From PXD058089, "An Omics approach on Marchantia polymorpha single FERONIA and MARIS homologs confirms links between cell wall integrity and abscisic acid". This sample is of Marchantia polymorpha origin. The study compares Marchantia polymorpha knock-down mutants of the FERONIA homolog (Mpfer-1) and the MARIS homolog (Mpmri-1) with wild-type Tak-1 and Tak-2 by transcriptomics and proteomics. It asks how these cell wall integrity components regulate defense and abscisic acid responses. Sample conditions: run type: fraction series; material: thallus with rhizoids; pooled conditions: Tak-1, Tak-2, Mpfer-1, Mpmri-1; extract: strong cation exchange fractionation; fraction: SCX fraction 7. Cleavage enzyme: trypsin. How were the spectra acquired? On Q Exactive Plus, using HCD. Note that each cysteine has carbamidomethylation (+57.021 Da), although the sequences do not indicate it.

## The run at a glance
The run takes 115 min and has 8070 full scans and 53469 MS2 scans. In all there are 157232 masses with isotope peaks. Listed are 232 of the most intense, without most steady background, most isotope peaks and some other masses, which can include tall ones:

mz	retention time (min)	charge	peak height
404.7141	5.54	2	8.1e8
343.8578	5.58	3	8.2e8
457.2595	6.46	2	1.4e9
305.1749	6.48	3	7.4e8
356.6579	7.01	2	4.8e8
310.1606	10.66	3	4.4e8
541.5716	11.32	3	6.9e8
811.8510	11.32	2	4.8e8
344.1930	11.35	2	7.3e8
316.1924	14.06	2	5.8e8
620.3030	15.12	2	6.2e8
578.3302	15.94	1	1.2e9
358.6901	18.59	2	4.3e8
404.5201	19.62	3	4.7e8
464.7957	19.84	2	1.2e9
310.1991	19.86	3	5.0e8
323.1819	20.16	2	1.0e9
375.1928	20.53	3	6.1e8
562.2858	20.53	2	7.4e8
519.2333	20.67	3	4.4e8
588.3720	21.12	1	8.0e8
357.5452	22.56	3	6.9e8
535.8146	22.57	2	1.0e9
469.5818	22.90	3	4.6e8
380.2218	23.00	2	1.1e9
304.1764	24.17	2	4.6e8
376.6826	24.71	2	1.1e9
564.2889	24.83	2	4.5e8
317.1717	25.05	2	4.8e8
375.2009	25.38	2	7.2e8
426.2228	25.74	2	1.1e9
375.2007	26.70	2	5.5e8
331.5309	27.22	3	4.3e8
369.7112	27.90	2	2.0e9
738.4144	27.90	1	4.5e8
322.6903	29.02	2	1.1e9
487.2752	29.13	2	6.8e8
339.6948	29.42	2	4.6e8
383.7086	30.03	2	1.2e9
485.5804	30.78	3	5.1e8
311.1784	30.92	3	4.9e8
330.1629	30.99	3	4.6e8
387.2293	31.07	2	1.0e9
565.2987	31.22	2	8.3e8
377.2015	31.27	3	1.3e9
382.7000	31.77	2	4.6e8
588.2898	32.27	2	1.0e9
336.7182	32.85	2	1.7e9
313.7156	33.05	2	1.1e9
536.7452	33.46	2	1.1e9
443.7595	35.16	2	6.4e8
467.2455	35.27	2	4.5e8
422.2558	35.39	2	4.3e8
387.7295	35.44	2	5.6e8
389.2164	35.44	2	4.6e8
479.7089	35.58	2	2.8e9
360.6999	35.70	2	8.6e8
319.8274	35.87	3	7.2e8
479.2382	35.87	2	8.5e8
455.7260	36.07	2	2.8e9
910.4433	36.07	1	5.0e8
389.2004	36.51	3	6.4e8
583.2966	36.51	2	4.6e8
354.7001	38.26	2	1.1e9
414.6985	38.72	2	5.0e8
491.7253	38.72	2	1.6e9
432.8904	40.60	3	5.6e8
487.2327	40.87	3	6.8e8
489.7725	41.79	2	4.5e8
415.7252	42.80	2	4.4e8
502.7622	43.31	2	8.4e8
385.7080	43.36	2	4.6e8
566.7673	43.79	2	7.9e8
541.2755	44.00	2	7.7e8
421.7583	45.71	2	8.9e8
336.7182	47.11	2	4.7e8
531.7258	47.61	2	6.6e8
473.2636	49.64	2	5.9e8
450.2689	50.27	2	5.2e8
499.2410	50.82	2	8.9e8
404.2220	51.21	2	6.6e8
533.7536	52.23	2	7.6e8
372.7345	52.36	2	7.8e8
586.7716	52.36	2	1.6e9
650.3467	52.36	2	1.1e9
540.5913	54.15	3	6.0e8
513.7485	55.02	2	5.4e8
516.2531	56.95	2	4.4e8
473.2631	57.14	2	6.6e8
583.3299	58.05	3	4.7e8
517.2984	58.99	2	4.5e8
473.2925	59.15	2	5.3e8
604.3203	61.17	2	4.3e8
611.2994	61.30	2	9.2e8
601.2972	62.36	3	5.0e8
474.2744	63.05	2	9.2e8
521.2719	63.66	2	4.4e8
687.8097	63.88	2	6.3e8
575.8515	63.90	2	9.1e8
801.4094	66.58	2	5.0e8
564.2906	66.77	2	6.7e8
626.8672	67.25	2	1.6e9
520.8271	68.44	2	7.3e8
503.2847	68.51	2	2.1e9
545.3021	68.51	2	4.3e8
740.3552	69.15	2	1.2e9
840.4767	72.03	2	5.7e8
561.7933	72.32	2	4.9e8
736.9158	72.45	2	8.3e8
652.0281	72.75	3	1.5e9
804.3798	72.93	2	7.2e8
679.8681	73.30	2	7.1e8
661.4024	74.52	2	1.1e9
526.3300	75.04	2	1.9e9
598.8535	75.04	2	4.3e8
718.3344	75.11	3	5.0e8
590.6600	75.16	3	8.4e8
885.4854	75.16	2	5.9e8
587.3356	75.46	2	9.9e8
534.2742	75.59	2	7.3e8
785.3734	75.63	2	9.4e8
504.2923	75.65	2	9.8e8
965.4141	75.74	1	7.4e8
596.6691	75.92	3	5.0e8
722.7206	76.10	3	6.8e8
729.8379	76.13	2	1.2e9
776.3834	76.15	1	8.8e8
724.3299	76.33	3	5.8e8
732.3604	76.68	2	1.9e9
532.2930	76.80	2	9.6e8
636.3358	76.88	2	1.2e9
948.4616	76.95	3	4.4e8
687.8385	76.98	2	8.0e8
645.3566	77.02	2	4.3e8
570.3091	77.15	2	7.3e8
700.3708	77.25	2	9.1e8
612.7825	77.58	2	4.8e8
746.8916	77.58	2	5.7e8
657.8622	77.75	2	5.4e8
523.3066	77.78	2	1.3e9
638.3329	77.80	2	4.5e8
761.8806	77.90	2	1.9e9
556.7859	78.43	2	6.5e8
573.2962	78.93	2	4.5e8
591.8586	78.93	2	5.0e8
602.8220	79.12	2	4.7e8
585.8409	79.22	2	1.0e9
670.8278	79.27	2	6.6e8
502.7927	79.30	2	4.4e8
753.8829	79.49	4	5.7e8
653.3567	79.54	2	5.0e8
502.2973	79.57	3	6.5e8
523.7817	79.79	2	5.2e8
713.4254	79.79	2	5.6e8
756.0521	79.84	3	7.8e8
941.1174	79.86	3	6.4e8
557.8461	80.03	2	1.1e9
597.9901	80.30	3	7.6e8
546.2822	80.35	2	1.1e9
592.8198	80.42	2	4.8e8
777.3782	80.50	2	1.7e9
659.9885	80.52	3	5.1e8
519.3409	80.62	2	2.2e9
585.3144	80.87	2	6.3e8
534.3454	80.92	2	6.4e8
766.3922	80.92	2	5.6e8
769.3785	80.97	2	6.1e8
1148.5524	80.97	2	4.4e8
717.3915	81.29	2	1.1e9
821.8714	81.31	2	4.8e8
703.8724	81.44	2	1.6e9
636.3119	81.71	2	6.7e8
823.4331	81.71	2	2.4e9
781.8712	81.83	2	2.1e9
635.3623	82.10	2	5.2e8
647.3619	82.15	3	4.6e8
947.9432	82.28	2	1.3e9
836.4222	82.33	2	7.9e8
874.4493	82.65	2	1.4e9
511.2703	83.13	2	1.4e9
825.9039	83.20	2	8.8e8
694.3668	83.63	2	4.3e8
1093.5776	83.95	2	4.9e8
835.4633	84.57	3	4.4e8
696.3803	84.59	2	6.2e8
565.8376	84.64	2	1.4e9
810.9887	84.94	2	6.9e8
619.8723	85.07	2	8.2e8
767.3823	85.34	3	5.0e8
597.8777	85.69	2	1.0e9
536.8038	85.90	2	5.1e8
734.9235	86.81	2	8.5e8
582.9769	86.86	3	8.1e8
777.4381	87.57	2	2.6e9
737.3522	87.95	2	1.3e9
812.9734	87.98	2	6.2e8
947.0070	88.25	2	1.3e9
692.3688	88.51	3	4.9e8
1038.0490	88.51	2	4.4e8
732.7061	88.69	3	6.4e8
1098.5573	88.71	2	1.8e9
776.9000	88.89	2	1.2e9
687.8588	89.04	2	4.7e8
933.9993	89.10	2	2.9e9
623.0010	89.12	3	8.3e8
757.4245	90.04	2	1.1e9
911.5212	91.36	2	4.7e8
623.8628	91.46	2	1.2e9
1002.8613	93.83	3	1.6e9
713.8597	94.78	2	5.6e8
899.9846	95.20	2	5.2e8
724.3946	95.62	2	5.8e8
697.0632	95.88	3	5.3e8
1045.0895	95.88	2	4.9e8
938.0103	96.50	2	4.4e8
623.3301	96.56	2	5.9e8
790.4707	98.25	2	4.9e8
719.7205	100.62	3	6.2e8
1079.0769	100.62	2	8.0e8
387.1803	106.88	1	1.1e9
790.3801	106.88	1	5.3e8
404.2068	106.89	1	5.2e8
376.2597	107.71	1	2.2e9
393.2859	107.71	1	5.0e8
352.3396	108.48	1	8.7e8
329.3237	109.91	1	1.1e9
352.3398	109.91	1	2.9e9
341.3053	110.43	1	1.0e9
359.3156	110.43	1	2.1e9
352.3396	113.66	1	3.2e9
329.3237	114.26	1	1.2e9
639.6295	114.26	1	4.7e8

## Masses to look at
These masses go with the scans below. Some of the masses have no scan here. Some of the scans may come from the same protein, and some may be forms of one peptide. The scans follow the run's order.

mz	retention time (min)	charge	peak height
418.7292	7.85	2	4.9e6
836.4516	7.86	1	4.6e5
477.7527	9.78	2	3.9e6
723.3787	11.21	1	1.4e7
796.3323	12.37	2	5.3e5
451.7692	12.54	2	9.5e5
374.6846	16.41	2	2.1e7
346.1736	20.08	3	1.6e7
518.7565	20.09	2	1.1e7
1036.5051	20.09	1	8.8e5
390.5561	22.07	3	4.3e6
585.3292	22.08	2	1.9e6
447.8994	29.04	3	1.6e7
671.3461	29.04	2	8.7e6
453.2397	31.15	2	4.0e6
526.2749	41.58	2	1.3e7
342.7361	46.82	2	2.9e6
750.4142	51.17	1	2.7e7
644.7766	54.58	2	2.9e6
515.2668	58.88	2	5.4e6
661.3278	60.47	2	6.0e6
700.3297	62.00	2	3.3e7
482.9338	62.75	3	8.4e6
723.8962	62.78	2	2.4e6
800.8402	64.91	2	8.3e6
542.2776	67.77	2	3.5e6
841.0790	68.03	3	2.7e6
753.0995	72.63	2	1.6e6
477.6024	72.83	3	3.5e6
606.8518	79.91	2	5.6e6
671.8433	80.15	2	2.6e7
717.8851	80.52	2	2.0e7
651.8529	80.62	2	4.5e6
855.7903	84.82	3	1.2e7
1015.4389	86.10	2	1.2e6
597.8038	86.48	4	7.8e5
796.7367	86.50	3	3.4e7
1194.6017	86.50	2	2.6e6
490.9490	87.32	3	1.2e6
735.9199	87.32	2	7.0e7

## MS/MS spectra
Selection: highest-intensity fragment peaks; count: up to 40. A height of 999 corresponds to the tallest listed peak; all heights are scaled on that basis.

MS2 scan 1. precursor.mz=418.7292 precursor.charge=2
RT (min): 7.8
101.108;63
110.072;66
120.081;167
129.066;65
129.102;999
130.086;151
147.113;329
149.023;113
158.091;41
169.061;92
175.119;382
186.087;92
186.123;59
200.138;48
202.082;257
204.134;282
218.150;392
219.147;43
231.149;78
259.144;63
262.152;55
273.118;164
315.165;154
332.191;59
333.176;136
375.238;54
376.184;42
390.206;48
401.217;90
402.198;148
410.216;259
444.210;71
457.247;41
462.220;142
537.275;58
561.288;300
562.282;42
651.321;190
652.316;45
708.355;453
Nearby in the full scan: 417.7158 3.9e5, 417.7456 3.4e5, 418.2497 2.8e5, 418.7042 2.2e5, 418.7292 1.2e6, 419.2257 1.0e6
Candidate: KFVEEGK (prob. 0.99)
Assigned peaks: 129.102 y1-H2O | 708.355 y6 | 147.113 y1 | 561.288 y5 | 204.134 y2 | 410.216 precursor-NH3²⁺ | 120.081 imm(F) | 315.165 y3-H2O | 130.086 y1-NH3 | 462.220 y4 | 333.176 y3 | 444.210 y4-H2O | 259.144 b2-NH3 | 101.108 a1 | 186.123 y2-H2O | 375.238 b3 | 376.184 internal-FVE

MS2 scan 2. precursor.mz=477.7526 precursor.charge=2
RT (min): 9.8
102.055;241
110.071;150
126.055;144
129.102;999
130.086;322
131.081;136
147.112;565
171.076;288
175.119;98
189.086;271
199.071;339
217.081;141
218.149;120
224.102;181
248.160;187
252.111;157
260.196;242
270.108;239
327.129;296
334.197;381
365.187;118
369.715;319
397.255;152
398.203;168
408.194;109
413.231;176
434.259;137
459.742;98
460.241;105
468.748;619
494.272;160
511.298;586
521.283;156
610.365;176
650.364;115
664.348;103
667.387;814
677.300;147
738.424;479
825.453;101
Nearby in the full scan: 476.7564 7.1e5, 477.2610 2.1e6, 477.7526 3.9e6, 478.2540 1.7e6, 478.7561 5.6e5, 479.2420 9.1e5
Candidate: ESAGVNHLK (prob. 0.99)
Assigned peaks: 129.102 y1-H2O | 667.387 y6 | 468.748 precursor-H2O²⁺ | 511.298 y4 | 147.112 y1 | 738.424 y7 | 334.197 y6²⁺ | 199.071 b2-H2O | 130.086 y1-NH3 | 369.715 y7²⁺ | 327.129 b4-H2O | 189.086 a2 | 260.196 y2 | 102.055 a1 | 270.108 b3-H2O | 610.365 y5 | 413.231 y8²⁺ | 494.272 y4-NH3 | 252.111 internal-NH | 397.255 y3 | 110.071 imm(H) | 677.300 b7-H2O | 217.081 b2 | 650.364 y6-NH3 | 825.453 y8

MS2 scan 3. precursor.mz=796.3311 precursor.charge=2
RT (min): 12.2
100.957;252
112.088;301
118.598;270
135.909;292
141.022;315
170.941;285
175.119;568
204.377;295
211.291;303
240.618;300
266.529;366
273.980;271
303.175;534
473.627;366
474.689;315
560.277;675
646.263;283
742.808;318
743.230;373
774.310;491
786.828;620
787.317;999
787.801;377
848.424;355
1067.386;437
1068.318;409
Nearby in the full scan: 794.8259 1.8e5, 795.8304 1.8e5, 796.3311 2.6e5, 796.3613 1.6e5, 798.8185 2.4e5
Candidate: unassigned

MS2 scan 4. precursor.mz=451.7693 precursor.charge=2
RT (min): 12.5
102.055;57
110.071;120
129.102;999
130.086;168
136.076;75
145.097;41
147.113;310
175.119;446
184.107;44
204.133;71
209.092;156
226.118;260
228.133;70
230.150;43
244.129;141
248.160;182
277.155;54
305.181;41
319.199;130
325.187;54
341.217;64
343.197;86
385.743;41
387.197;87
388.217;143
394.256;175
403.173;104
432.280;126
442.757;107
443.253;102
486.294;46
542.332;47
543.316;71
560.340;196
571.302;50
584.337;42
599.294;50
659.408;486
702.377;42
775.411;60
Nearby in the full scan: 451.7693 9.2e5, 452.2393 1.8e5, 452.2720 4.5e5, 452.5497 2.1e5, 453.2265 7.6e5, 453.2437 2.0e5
Candidate: DKVQIATK (prob. 0.99)
Assigned peaks: 129.102 y1-H2O | 659.408 y6 | 147.113 y1 | 226.118 b2-H2O | 560.340 y5 | 248.160 y2 | 394.256 y7²⁺ | 130.086 y1-NH3 | 244.129 b2 | 319.199 y3 | 432.280 y4 | 443.253 precursor-NH3²⁺ | 343.197 b3 | 543.316 y5-NH3 | 228.133 internal-VQ | 341.217 internal-VQI | 325.187 b3-H2O | 542.332 y5-H2O | 230.150 y2-H2O | 584.337 b5 | 385.743 y7-NH3²⁺

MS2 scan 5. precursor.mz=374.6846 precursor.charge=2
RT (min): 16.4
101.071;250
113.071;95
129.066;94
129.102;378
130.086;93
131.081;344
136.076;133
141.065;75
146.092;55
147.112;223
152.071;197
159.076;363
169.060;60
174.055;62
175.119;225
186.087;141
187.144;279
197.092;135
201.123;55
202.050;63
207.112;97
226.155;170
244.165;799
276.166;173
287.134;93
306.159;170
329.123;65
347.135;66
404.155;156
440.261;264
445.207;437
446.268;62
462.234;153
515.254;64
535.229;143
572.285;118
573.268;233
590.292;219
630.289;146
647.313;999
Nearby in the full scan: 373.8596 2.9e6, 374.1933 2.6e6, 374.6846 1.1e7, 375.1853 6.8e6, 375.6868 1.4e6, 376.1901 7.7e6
Candidate: no confident match

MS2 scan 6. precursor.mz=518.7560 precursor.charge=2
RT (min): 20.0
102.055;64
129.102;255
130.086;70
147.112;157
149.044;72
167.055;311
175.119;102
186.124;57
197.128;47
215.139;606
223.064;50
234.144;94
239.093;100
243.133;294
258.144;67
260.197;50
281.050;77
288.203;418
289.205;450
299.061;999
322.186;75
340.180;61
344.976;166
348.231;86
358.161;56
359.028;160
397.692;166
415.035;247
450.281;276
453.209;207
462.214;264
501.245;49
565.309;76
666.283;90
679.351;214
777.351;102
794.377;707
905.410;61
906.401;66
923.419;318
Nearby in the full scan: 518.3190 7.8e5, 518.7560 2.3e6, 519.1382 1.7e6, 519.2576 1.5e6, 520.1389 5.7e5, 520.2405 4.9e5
Candidate: LEDNDFRK (prob. 0.99)
Assigned peaks: 794.377 y6 | 215.139 a2 | 923.419 y7 | 243.133 b2 | 450.281 y3 | 462.214 y7²⁺ | 129.102 y1-H2O | 679.351 y5 | 453.209 y7-H2O²⁺ | 397.692 y6²⁺ | 147.112 y1 | 777.351 y6-NH3 | 565.309 y4 | 130.086 y1-NH3 | 906.401 y7-NH3 | 102.055 imm(E) | 905.410 y7-H2O | 340.180 y5²⁺ | 358.161 b3

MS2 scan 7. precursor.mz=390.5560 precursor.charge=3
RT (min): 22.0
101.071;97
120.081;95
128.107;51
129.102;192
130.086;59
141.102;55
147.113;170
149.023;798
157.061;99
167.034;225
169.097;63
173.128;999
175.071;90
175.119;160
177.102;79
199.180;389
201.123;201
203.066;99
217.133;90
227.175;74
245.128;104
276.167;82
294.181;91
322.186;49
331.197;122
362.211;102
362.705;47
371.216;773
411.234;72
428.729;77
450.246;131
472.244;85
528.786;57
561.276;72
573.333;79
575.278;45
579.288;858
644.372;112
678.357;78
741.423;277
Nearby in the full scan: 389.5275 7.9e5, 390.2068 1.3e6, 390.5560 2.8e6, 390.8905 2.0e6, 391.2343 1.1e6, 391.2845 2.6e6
Candidate: LLSDPANKPSK (prob. 0.99)
Assigned peaks: 371.216 y7²⁺ | 199.180 a2 | 741.423 y7 | 129.102 y1-H2O | 147.113 y1 | 331.197 y3 | 644.372 y6 | 362.211 y7-H2O²⁺ | 472.244 y9²⁺ | 573.333 y5 | 428.729 y8²⁺ | 227.175 b2 | 411.234 internal-PANK | 130.086 y1-NH3 | 528.786 y10²⁺ | 362.705 y7-NH3²⁺

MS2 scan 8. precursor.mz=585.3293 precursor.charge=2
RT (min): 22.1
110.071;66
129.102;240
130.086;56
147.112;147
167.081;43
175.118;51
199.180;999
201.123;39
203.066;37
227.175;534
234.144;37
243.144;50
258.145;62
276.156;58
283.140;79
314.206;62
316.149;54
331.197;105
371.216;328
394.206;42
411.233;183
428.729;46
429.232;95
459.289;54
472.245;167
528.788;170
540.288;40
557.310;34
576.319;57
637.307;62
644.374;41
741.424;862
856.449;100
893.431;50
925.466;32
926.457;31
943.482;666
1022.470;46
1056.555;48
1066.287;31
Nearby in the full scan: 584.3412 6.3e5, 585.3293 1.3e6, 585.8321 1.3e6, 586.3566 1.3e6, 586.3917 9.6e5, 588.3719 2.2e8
The same neutral mass as scan 7, at another charge and at about the same time. Shared peaks include that scan's y1, y3, y6, y7, y7²⁺, y8²⁺, y9²⁺ and y10²⁺.
Candidate: LLSDPANKPSK (prob. 0.99)
Assigned peaks: 199.180 a2 | 741.424 y7 | 943.482 y9 | 227.175 b2 | 371.216 y7²⁺ | 129.102 y1-H2O | 411.233 b8-H2O²⁺ | 528.788 y10²⁺ | 472.245 y9²⁺ | 147.112 y1 | 331.197 y3 | 856.449 y8 | 429.232 b4 | 283.140 internal-PAN | 314.206 b3 | 576.319 precursor-H2O²⁺ | 130.086 y1-NH3 | 459.289 y4 | 316.149 internal-LSD | 243.144 internal-NK | 1056.555 y10 | 428.729 y8²⁺ | 644.374 y6 | 201.123 internal-LS | 234.144 y2 | 203.066 internal-SD | 925.466 y9-H2O | 926.457 y9-NH3

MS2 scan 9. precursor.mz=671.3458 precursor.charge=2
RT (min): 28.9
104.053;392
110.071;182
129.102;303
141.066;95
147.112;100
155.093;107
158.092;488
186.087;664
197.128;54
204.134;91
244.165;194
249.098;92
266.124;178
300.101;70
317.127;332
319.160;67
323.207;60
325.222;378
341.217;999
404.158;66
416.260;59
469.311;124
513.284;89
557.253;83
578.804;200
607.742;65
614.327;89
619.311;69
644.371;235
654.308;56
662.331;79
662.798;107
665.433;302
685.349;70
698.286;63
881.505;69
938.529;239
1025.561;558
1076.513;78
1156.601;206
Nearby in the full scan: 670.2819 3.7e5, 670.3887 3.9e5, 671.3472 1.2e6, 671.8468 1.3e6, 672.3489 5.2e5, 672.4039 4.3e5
Candidate: NAMSGSEPVKPPK (prob. 0.99)
Assigned peaks: 341.217 y3 | 186.087 b2 | 1025.561 y10 | 158.092 a2 | 104.053 imm(M) | 325.222 internal-PVK | 317.127 b3 | 129.102 y1-H2O | 665.433 y6 | 938.529 y9 | 1156.601 y11 | 578.804 y11²⁺ | 244.165 y2 | 469.311 y4 | 147.112 y1 | 513.284 y10²⁺ | 614.327 y12²⁺ | 662.331 precursor-H2O²⁺ | 300.101 b3-NH3 | 881.505 y8 | 404.158 b4 | 323.207 y3-H2O | 197.128 internal-PV

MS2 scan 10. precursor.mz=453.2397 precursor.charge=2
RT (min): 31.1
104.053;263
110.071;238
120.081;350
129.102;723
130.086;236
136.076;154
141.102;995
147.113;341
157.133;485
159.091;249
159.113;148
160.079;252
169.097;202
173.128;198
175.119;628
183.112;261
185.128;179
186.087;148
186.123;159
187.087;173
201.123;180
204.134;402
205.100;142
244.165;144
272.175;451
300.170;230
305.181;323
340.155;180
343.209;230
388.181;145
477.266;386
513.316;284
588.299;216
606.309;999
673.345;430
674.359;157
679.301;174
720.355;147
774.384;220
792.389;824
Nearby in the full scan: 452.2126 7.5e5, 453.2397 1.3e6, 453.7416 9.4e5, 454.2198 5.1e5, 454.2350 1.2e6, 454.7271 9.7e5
Candidate: IWETATGK (prob. 0.99)
Assigned peaks: 606.309 y6 | 792.389 y7 | 129.102 y1-H2O | 272.175 a2 | 204.134 y2 | 477.266 y5 | 147.113 y1 | 305.181 y3 | 159.091 imm(W) | 130.086 y1-NH3 | 300.170 b2 | 774.384 y7-H2O | 588.299 y6-H2O | 186.123 y2-H2O | 388.181 y7-NH3²⁺

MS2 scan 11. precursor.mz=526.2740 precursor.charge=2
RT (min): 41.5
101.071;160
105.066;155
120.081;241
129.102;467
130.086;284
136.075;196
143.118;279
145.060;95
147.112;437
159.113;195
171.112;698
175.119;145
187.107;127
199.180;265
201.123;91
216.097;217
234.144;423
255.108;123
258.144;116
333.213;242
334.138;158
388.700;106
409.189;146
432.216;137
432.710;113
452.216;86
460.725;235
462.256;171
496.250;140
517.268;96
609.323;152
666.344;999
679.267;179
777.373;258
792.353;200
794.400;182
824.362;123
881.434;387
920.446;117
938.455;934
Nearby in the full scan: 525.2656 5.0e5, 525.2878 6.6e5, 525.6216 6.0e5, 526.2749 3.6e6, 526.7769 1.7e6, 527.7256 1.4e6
Candidate: LGSQGFEVSK (prob. 0.99)
Assigned peaks: 666.344 y6 | 938.455 y9 | 171.112 b2 | 129.102 y1-H2O | 147.112 y1 | 234.144 y2 | 881.434 y8 | 130.086 y1-NH3 | 143.118 a2 | 777.373 y7-NH3 | 333.213 y3 | 120.081 imm(F) | 460.725 y9-H2O²⁺ | 216.097 internal-SQ | 159.113 internal-VS-CO | 794.400 y7 | 462.256 y4 | 101.071 imm(Q) | 334.138 internal-GFE | 609.323 y5 | 432.216 y8-H2O²⁺ | 187.107 internal-VS | 920.446 y9-H2O | 258.144 b3 | 432.710 y8-NH3²⁺ | 388.700 y7-H2O²⁺ | 517.268 precursor-H2O²⁺ | 145.060 internal-GS

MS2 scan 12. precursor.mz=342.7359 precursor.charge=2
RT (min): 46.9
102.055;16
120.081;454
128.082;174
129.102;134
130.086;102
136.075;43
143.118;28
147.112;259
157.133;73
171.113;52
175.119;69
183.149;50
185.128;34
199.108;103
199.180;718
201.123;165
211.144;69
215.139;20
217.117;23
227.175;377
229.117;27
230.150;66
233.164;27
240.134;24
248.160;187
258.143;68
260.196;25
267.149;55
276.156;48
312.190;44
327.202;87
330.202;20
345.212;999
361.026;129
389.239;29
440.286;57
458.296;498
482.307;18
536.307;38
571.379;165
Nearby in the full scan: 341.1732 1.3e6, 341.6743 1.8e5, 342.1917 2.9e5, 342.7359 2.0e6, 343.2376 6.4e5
Candidate: not identified

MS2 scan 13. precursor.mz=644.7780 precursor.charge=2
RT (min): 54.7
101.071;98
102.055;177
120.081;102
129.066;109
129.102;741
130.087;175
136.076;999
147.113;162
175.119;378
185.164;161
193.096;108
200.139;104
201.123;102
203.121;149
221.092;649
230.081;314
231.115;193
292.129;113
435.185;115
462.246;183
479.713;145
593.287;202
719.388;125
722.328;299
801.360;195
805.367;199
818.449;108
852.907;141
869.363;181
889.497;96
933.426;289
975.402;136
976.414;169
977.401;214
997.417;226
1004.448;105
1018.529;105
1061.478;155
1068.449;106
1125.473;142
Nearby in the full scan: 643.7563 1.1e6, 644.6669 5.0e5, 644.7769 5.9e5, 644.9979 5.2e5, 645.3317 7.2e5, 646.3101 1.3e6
Candidate: YGAGAM[+15.9949]EMTWR (prob. 0.99)
Assigned peaks: 136.076 imm(Y) | 221.092 b2 | 175.119 y1 | 722.328 y5 | 933.426 y8-CH4SO | 997.417 y8 | 593.287 y4 | 805.367 y6-CH4SO | 462.246 y3 | 869.363 y6 | 102.055 imm(E) | 1061.478 y10-CH4SO | 1125.473 y10 | 435.185 y6²⁺ | 292.129 b3 | 129.066 internal-GA | 193.096 a2 | 1068.449 y9 | 101.071 internal-GA-CO

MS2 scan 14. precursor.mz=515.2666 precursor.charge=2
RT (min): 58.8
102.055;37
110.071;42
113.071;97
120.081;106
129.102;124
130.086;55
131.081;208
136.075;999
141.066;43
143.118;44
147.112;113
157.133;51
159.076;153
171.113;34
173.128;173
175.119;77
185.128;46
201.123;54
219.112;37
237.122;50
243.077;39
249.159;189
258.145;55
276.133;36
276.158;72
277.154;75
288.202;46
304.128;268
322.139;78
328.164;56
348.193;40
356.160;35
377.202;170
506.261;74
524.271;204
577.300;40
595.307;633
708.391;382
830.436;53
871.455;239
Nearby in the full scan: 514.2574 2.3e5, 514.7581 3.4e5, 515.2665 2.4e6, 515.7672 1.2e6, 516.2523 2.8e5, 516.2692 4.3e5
Candidate: GTYLAFTEK (prob. 0.99)
Assigned peaks: 136.075 imm(Y) | 595.307 y5 | 708.391 y6 | 304.128 b3-H2O | 871.455 y7 | 131.081 a2 | 524.271 y4 | 249.159 internal-YL-CO | 377.202 y3 | 159.076 b2 | 129.102 y1-H2O | 147.112 y1 | 120.081 imm(F) | 322.139 b3 | 277.154 internal-YL | 506.261 b5 | 276.158 y2 | 130.086 y1-NH3 | 258.145 y2-H2O | 157.133 internal-LA-CO | 185.128 internal-LA | 141.066 b2-H2O | 348.193 internal-YLA | 577.300 y5-H2O | 102.055 imm(E) | 219.112 internal-AF

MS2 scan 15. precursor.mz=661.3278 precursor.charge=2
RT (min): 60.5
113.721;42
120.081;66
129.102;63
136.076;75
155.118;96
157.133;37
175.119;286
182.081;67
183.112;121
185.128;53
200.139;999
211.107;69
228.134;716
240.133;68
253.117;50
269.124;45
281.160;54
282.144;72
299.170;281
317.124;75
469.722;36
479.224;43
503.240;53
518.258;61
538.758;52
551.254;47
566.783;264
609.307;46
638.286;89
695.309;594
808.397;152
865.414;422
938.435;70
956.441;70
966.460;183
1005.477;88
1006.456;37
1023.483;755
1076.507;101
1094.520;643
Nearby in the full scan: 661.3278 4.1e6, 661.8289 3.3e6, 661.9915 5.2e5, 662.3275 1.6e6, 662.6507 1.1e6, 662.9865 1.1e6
Candidate: NLAGTGIGSFNDR (prob. 0.99)
Assigned peaks: 200.139 a2 | 1023.483 y10 | 228.134 b2 | 1094.520 y11 | 695.309 y6 | 865.414 y8 | 175.119 y1 | 299.170 b3 | 966.460 y9 | 808.397 y7 | 1076.507 y11-H2O | 638.286 y5 | 1005.477 y10-H2O | 282.144 b3-NH3 | 211.107 b2-NH3 | 120.081 imm(F) | 281.160 b3-H2O | 503.240 y10-H2O²⁺ | 185.128 internal-LA | 538.758 y11-H2O²⁺ | 551.254 y4 | 1006.456 y10-NH3 | 157.133 internal-LA-CO

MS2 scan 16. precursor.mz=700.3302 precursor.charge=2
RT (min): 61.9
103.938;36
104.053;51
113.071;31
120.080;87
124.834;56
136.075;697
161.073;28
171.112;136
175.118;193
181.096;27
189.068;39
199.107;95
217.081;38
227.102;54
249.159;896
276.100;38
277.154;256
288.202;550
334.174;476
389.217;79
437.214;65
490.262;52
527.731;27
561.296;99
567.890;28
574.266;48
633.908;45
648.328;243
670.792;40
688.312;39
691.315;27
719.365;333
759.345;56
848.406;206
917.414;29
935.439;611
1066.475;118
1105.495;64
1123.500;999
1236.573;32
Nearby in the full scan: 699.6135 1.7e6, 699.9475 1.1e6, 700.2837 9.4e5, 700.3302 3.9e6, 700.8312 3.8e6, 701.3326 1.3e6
Candidate: YLGMSEASASDIR (prob. 0.99)
Assigned peaks: 1123.500 y11 | 249.159 a2 | 136.075 imm(Y) | 935.439 y9 | 288.202 y2 | 334.174 b3 | 719.365 y7 | 277.154 b2 | 648.328 y6 | 848.406 y8 | 175.118 y1 | 171.112 internal-LG | 1066.475 y10 | 561.296 y5 | 1105.495 y11-H2O | 490.262 y4 | 104.053 imm(M) | 189.068 internal-GM | 217.081 internal-SE | 276.100 internal-GMS | 1236.573 y12 | 161.073 internal-GM-CO | 691.315 precursor-H2O²⁺

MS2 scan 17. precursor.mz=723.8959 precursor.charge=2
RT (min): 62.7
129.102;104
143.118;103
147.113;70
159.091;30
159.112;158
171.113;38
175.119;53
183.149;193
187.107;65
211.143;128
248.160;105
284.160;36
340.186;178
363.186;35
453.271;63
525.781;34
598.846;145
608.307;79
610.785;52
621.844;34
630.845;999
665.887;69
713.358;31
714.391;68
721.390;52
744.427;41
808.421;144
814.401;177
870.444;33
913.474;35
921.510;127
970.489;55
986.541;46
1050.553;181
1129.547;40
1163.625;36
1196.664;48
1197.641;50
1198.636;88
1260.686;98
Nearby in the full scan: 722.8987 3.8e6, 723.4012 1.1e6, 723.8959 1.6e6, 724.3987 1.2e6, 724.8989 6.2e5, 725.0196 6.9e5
Candidate: SVPIEISIGEM[+15.9949]KK (prob. 0.99)
Assigned peaks: 630.845 y11²⁺ | 183.149 internal-PI-CO | 1050.553 y9 | 340.186 internal-PIE | 159.112 a2 | 598.846 y11-CH4SO²⁺ | 808.421 y7 | 211.143 internal-PI | 921.510 y8 | 129.102 y1-H2O | 143.118 internal-IG-CO | 1260.686 y11 | 608.307 y5 | 147.113 y1 | 187.107 b2 | 453.271 internal-PIEI | 721.390 y6 | 744.427 y7-CH4SO | 171.113 internal-IG | 284.160 b3 | 1163.625 y10 | 525.781 y9²⁺ | 621.844 y11-H2O²⁺

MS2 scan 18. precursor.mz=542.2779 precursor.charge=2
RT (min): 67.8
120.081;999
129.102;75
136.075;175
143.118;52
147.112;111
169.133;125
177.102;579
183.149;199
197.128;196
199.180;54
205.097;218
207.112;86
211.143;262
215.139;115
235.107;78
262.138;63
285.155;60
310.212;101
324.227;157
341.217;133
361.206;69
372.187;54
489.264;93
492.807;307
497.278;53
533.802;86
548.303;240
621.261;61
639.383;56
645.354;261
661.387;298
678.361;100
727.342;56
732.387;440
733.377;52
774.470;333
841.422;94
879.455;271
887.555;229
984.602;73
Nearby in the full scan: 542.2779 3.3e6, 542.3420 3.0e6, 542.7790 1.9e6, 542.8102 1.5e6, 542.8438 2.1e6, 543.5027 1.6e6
Candidate: GFFSGVQVDK (prob. 0.99)
Assigned peaks: 120.081 imm(F) | 177.102 a2 | 732.387 y7 | 879.455 y8 | 645.354 y6 | 205.097 b2 | 147.112 y1 | 489.264 y4 | 207.112 internal-FS-CO | 235.107 internal-FS | 129.102 y1-H2O | 361.206 y3 | 262.138 y2 | 285.155 internal-GVQ | 372.187 internal-SGVQ

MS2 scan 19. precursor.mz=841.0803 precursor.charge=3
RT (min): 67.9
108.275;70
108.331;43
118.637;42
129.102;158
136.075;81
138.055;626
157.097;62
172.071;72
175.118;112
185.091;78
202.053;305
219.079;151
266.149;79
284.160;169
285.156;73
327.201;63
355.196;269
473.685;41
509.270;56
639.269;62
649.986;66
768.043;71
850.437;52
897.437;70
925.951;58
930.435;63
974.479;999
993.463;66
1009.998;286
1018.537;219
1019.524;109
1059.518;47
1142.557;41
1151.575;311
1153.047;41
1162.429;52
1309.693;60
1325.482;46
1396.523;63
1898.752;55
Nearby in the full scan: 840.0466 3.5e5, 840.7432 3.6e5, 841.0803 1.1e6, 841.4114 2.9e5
Candidate: AM[+15.9949]PSVAPGPGASGDYKPATGGAIFER selected as M+1 (prob. 0.90)
Assigned peaks: 974.479 y20²⁺ | 1151.575 y24²⁺ | 1009.998 y21²⁺ | 355.196 internal-PSVA | 1018.537 y10 | 284.160 internal-PSV | 219.079 b2 | 175.118 y1 | 136.075 imm(Y) | 266.149 internal-PSV-H2O | 185.091 internal-PS | 897.437 y18²⁺ | 157.097 internal-PS-CO | 1309.693 y12 | 925.951 y19²⁺ | 509.270 b6-CH4SO | 850.437 y8 | 1059.518 y22²⁺ | 1142.557 y24-H2O²⁺

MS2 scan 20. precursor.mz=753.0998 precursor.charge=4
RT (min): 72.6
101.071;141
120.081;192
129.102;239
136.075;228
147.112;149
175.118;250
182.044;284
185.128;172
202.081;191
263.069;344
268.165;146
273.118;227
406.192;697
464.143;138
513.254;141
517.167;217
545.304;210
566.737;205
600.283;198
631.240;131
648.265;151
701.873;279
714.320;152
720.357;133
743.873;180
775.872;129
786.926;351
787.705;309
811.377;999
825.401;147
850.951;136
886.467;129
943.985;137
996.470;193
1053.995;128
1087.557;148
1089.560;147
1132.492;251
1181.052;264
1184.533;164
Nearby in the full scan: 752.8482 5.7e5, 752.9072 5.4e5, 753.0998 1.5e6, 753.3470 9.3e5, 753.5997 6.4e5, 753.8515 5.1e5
Candidate: DM[+15.9949]NSALPSAN[+0.9840]GGEHLLSITSGQPNSGGSHR selected as M+1 (prob. 0.90)
Assigned peaks: 811.377 y8 | 406.192 y8²⁺ | 263.069 b2 | 787.705 y24³⁺ | 1181.052 y24²⁺ | 175.118 y1 | 273.118 internal-NSA | 517.167 b5-H2O | 600.283 y6 | 996.470 y10 | 202.081 internal-NS | 185.128 internal-AL | 1184.533 y12 | 714.320 y7 | 648.265 b6 | 825.401 y25³⁺ | 101.071 imm(Q) | 513.254 y5 | 464.143 b4 | 631.240 b6-NH3

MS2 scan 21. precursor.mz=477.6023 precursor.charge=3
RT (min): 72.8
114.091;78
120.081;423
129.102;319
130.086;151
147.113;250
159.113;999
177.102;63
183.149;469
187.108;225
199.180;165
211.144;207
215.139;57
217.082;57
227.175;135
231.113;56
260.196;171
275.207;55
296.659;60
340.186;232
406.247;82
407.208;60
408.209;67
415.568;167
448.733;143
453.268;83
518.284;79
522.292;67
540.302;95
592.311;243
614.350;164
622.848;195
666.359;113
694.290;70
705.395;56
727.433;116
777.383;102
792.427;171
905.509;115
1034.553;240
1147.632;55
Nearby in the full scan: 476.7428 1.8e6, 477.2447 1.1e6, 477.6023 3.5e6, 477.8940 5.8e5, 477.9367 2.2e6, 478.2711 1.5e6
Compared with scan 17, the neutral mass is about 15.99 Da lighter. Shared peaks include that scan's b2 and y1. Shifted by that mass: scan 17's y5 to 592.311, y6 to 705.395, y7 to 792.427, y8 to 905.509, y9 to 1034.553.
Candidate: SVPIEISIGEMKK (prob. 0.99)
Assigned peaks: 159.113 a2 | 183.149 internal-PI-CO | 129.102 y1-H2O | 147.113 y1 | 592.311 y5 | 1034.553 y9 | 340.186 internal-PIE | 187.108 b2 | 211.144 internal-PI | 622.848 y11²⁺ | 792.427 y7 | 415.568 y11³⁺ | 130.086 y1-NH3 | 905.509 y8 | 540.302 internal-PIEIS | 453.268 internal-PIEI | 406.247 y3 | 296.659 y5²⁺ | 705.395 y6 | 1147.632 y10 | 275.207 y2

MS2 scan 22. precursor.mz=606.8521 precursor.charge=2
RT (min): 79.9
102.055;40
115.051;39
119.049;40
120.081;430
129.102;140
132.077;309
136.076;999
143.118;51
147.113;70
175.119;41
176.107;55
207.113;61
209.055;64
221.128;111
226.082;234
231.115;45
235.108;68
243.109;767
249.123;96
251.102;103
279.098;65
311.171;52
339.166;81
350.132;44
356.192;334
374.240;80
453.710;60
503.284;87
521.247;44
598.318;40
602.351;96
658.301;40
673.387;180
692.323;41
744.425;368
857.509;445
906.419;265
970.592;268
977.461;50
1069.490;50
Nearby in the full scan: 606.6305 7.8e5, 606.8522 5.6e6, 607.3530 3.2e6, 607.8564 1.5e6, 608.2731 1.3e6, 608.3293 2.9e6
Candidate: NQILAAVENLK (prob. 0.99)
Assigned peaks: 243.109 b2 | 857.509 y8 | 744.425 y7 | 356.192 b3 | 970.592 y9 | 226.082 b2-NH3 | 673.387 y6 | 129.102 y1-H2O | 602.351 y5 | 503.284 y4 | 339.166 b3-NH3 | 374.240 y3 | 147.113 y1 | 102.055 imm(E)

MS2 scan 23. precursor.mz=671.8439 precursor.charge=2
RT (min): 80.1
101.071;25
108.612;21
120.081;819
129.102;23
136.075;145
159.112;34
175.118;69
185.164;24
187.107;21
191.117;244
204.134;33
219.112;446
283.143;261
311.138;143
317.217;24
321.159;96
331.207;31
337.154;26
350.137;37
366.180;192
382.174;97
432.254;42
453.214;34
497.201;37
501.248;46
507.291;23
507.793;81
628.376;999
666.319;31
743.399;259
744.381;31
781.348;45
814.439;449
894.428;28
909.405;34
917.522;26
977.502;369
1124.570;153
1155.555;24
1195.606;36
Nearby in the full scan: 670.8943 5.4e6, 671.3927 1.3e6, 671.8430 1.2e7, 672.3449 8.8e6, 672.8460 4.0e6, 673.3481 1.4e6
Candidate: FAFYADPVTGVR (prob. 0.99)
Assigned peaks: 628.376 y6 | 120.081 imm(F) | 814.439 y8 | 219.112 b2 | 977.502 y9 | 283.143 internal-FY-CO | 743.399 y7 | 191.117 a2 | 366.180 b3 | 1124.570 y10 | 136.075 imm(Y) | 311.138 internal-FY | 382.174 internal-AFY | 175.118 y1 | 432.254 y4 | 497.201 internal-FYAD | 1195.606 y11 | 453.214 internal-AFYA | 331.207 y3

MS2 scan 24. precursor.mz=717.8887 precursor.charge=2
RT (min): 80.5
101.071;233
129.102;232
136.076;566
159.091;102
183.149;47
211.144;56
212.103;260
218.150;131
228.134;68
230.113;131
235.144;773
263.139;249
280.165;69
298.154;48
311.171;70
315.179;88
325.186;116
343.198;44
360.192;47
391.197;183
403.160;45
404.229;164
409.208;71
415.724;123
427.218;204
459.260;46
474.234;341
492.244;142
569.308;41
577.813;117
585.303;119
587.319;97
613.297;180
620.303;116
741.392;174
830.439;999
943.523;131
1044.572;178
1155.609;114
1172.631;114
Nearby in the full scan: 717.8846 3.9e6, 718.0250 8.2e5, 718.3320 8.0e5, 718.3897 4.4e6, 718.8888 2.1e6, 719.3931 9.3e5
Candidate: YVQTIPLSEWKA (prob. 0.99)
Assigned peaks: 830.439 y7 | 235.144 a2 | 136.076 imm(Y) | 474.234 b4-H2O | 212.103 internal-QT-H2O | 263.139 b2 | 101.071 imm(Q) | 427.218 internal-PLSE | 391.197 b3 | 613.297 internal-PLSEW | 1044.572 y9 | 741.392 internal-PLSEWK | 404.229 y3 | 492.244 b4 | 943.523 y8 | 218.150 y2 | 230.113 internal-QT | 415.724 y7²⁺ | 577.813 y10-H2O²⁺ | 620.303 y5 | 325.186 internal-QTI-H2O | 1155.609 y10-NH3 | 1172.631 y10 | 159.091 imm(W) | 587.319 b5-H2O | 315.179 internal-WK | 228.134 internal-VQ | 211.144 internal-IP | 183.149 internal-IP-CO | 403.160 internal-SEW | 343.198 internal-QTI

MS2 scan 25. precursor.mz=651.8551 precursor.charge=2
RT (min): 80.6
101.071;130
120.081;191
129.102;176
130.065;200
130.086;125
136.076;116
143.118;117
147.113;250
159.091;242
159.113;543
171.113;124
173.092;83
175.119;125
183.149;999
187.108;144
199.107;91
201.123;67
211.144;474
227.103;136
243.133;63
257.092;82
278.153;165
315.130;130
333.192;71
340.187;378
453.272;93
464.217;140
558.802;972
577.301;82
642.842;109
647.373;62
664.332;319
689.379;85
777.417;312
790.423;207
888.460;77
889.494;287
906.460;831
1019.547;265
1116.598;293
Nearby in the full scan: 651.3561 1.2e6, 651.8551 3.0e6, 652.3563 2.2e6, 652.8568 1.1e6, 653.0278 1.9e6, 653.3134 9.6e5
Against scan 21, this peptide measures about 128.09 Da lighter. Recurring here: that scan's b2 and y1. Moved by the same mass: scan 21's y3 to 278.153 (y2 here), y5 to 464.217 (y4 here), y6 to 577.301 (y5 here), y7 to 664.332 (y6 here), y8 to 777.417 (y7 here).
Candidate: SVPIEISIGEMK (prob. 0.99)
Assigned peaks: 183.149 internal-PI-CO | 558.802 y10²⁺ | 906.460 y8 | 159.113 a2 | 211.144 internal-PI | 340.187 internal-PIE | 664.332 y6 | 777.417 y7 | 1116.598 y10 | 1019.547 y9 | 147.113 y1 | 129.102 y1-H2O | 278.153 y2 | 187.108 b2 | 464.217 y4 | 130.086 y1-NH3 | 171.113 internal-IG | 143.118 internal-IG-CO | 642.842 precursor-H2O²⁺ | 453.272 internal-PIEI | 577.301 y5 | 201.123 internal-IS | 243.133 internal-IE

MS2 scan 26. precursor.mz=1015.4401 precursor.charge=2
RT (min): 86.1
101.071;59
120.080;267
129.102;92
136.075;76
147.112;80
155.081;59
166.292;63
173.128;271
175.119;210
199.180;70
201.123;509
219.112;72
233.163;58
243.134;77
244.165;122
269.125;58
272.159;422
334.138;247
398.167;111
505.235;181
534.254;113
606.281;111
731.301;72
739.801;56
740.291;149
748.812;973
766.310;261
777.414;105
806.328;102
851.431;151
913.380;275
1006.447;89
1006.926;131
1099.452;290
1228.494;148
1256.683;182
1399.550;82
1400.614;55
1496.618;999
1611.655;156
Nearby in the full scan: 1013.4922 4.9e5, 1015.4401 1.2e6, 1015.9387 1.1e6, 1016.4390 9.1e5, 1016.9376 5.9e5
Candidate: SLAFDPGNEWFCTGSADR (prob. 0.99)
Assigned peaks: 1496.618 y13 | 748.812 y13²⁺ | 201.123 b2 | 272.159 b3 | 1099.452 y9 | 913.380 y8 | 173.128 a2 | 120.080 imm(F) | 766.310 y7 | 334.138 internal-AFD | 175.119 y1 | 505.235 y5 | 1611.655 y14 | 740.291 y13-NH3²⁺ | 1228.494 y10 | 1006.926 precursor-NH3²⁺ | 244.165 a3 | 534.254 b5 | 606.281 y6 | 398.167 internal-PGNE | 806.328 y14²⁺ | 1399.550 y12 | 219.112 internal-AF | 155.081 internal-PG | 269.125 internal-PGN | 739.801 y13-H2O²⁺

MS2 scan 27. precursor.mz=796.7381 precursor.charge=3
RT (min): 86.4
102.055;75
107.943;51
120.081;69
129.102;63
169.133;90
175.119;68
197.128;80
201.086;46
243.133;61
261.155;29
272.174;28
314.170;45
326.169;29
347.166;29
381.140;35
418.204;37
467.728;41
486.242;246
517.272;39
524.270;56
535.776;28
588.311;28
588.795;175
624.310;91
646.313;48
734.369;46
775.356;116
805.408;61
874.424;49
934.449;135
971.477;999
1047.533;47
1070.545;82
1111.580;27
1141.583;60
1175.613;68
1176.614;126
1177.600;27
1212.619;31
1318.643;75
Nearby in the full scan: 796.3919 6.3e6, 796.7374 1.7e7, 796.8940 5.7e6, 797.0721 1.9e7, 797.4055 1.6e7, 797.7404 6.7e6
Candidate: FSKEELAEIEAAVPVEEVAGDR (prob. 0.99)
Assigned peaks: 971.477 y9 | 486.242 y9²⁺ | 588.795 b10²⁺ | 934.449 b8 | 775.356 y7 | 624.310 b11²⁺ | 169.133 internal-VP-CO | 1070.545 y10 | 197.128 internal-VP | 1318.643 b12 | 102.055 imm(E) | 120.081 imm(F) | 175.119 y1 | 243.133 internal-EL | 805.408 b7 | 1141.583 y11 | 524.270 b9²⁺ | 874.424 y8 | 646.313 y6 | 1047.533 b9 | 201.086 internal-AE | 734.369 b6 | 314.170 internal-ELA | 467.728 b8²⁺ | 517.272 y5 | 418.204 y4 | 1212.619 y12 | 326.169 internal-PVE | 347.166 y3 | 535.776 y10²⁺

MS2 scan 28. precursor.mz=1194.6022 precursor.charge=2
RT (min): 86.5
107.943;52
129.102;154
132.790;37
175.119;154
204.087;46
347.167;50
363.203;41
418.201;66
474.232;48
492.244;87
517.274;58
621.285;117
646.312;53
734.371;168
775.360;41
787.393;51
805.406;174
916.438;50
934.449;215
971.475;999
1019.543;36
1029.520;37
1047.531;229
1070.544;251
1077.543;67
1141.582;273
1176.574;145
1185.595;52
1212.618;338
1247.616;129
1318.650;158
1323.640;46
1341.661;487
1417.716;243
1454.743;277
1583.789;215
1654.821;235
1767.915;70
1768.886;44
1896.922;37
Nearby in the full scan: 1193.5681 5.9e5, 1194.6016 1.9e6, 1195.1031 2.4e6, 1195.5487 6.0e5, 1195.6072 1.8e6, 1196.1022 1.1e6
The same neutral mass as scan 27, in a different charge state and at about the same time. Recurring here: that scan's y4, y5, y6, y7, y9, y10, y11 and y12.
Candidate: FSKEELAEIEAAVPVEEVAGDR (prob. 0.99)
Assigned peaks: 971.475 y9 | 1341.661 y13 | 1212.618 y12 | 1454.743 y14 | 1141.582 y11 | 1070.544 y10 | 1417.716 b13 | 1654.821 y16 | 1047.531 b9 | 934.449 b8 | 1583.789 y15 | 805.406 b7 | 734.371 b6 | 1318.650 b12 | 175.119 y1 | 1176.574 b10 | 1247.616 b11 | 621.285 b5 | 492.244 b4 | 1767.915 y17 | 1077.543 y20²⁺ | 418.201 y4 | 517.274 y5 | 646.312 y6 | 1185.595 precursor-H2O²⁺ | 787.393 b7-H2O | 347.167 y3 | 916.438 b8-H2O | 474.232 b4-H2O | 1323.640 y13-H2O | 363.203 b3 | 775.360 y7 | 1029.520 b9-H2O | 1019.543 a9

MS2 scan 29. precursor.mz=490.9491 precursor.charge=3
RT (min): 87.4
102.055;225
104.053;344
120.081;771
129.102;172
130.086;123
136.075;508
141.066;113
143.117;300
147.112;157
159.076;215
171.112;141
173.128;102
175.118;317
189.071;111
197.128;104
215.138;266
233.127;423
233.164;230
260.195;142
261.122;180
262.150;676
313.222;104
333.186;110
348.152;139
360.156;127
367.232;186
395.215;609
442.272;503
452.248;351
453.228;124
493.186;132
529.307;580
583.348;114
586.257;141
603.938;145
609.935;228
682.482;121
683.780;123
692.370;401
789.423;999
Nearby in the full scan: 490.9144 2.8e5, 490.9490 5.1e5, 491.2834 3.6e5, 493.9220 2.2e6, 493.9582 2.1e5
Candidate: ELGIGIVPYSPLGR (prob. 0.90)
Assigned peaks: 789.423 y7 | 395.215 y7²⁺ | 529.307 y5 | 136.075 imm(Y) | 442.272 y4 | 233.127 internal-PY-CO | 692.370 y6 | 452.248 b5-H2O | 175.118 y1 | 143.117 internal-LG-CO | 215.138 a2 | 102.055 a1 | 367.232 internal-GIVP | 261.122 internal-PY | 171.112 internal-LG | 348.152 internal-PYS | 583.348 b6 | 197.128 internal-VP

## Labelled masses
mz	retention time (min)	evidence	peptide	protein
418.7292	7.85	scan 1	KFVEEGK	NADP-dependent oxidoreductase domain-containing protein (A0A176VKX2)
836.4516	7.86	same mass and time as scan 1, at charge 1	KFVEEGK	NADP-dependent oxidoreductase domain-containing protein (A0A176VKX2)
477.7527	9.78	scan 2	ESAGVNHLK	Pullulanase (A0A176VFY2)
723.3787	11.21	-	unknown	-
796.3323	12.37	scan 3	unknown	-
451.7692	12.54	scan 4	DKVQIATK	NADP-dependent oxidoreductase domain-containing protein (A0A176VKX2)
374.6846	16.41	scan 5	unknown	-
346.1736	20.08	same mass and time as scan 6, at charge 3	LEDNDFRK	NADP-dependent oxidoreductase domain-containing protein (A0A176VKX2)
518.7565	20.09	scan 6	LEDNDFRK	NADP-dependent oxidoreductase domain-containing protein (A0A176VKX2)
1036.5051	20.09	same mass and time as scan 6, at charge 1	LEDNDFRK	NADP-dependent oxidoreductase domain-containing protein (A0A176VKX2)
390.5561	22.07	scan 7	LLSDPANKPSK	Pullulanase (A0A176VFY2)
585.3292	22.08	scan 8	LLSDPANKPSK	Pullulanase (A0A176VFY2)
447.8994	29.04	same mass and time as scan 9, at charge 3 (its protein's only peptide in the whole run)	NAMSGSEPVKPPK	Uncharacterized protein (A0AAF6B2C0) (rests on one peptide)
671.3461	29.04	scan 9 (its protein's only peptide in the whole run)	NAMSGSEPVKPPK	Uncharacterized protein (A0AAF6B2C0) (rests on one peptide)
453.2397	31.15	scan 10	IWETATGK	Uncharacterized protein (A0A176VW06)
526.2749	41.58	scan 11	LGSQGFEVSK	NADP-dependent oxidoreductase domain-containing protein (A0A176VKX2)
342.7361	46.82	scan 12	unknown	-
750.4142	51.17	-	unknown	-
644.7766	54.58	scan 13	YGAGAM[+15.9949]EMTWR	NADP-dependent oxidoreductase domain-containing protein (A0A176VKX2)
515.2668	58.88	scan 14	GTYLAFTEK	Pullulanase (A0A176VFY2)
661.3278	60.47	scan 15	NLAGTGIGSFNDR	Pullulanase (A0A176VFY2)
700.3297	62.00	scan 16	YLGMSEASASDIR	NADP-dependent oxidoreductase domain-containing protein (A0A176VKX2)
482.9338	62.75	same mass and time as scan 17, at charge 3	SVPIEISIGEM[+15.9949]KK	NADP-dependent oxidoreductase domain-containing protein (A0A176VKX2)
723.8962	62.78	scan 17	SVPIEISIGEM[+15.9949]KK	NADP-dependent oxidoreductase domain-containing protein (A0A176VKX2)
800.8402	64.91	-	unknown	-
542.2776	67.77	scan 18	GFFSGVQVDK	NADP-dependent oxidoreductase domain-containing protein (A0A176VKX2)
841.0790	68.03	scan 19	AM[+15.9949]PSVAPGPGASGDYKPATGGAIFER selected as M+1	Uncharacterized protein (A0A176VW06)
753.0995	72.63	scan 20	DM[+15.9949]NSALPSAN[+0.9840]GGEHLLSITSGQPNSGGSHR selected as M+1	Uncharacterized protein (A0A176VW06)
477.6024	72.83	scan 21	SVPIEISIGEMKK	NADP-dependent oxidoreductase domain-containing protein (A0A176VKX2)
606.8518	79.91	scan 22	NQILAAVENLK	Pullulanase (A0A176VFY2)
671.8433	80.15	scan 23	FAFYADPVTGVR	NADP-dependent oxidoreductase domain-containing protein (A0A176VKX2)
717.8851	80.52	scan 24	YVQTIPLSEWKA	NADP-dependent oxidoreductase domain-containing protein (A0A176VKX2)
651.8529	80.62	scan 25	SVPIEISIGEMK	NADP-dependent oxidoreductase domain-containing protein (A0A176VKX2)
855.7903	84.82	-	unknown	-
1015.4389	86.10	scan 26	SLAFDPGNEWFCTGSADR	Uncharacterized protein (A0A176VW06)
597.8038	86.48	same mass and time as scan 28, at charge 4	FSKEELAEIEAAVPVEEVAGDR	NADP-dependent oxidoreductase domain-containing protein (A0A176VKX2)
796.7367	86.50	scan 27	FSKEELAEIEAAVPVEEVAGDR	NADP-dependent oxidoreductase domain-containing protein (A0A176VKX2)
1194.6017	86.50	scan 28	FSKEELAEIEAAVPVEEVAGDR	NADP-dependent oxidoreductase domain-containing protein (A0A176VKX2)
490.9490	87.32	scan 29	ELGIGIVPYSPLGR	NADP-dependent oxidoreductase domain-containing protein (A0A176VKX2)
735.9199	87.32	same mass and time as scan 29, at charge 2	ELGIGIVPYSPLGR	NADP-dependent oxidoreductase domain-containing protein (A0A176VKX2)

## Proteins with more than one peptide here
- Scans 1, 4, 6, 11, 13, 16, 17, 18, 21, 23, 24, 25, 27, 28 and 29: 13 peptides of NADP-dependent oxidoreductase domain-containing protein (AXG93_4905s1160, A0A176VKX2). These scans cover residues 13-22, 82-101, 137-155, 158-170, 202-233 and 303-347 of its 347 residues.
- Scans 2, 7, 8, 14, 15 and 22: 5 peptides of Pullulanase (AXG93_1130s1110, A0A176VFY2). These scans cover residues 686-703, 939-951 and 1147-1168 of its 1293 residues.
- Scans 10, 19, 20 and 26: 4 peptides of Uncharacterized protein (AXG93_3545s1000, A0A176VW06). These scans cover residues 113-142, 160-185, 224-241 and 245-252 of its 529 residues.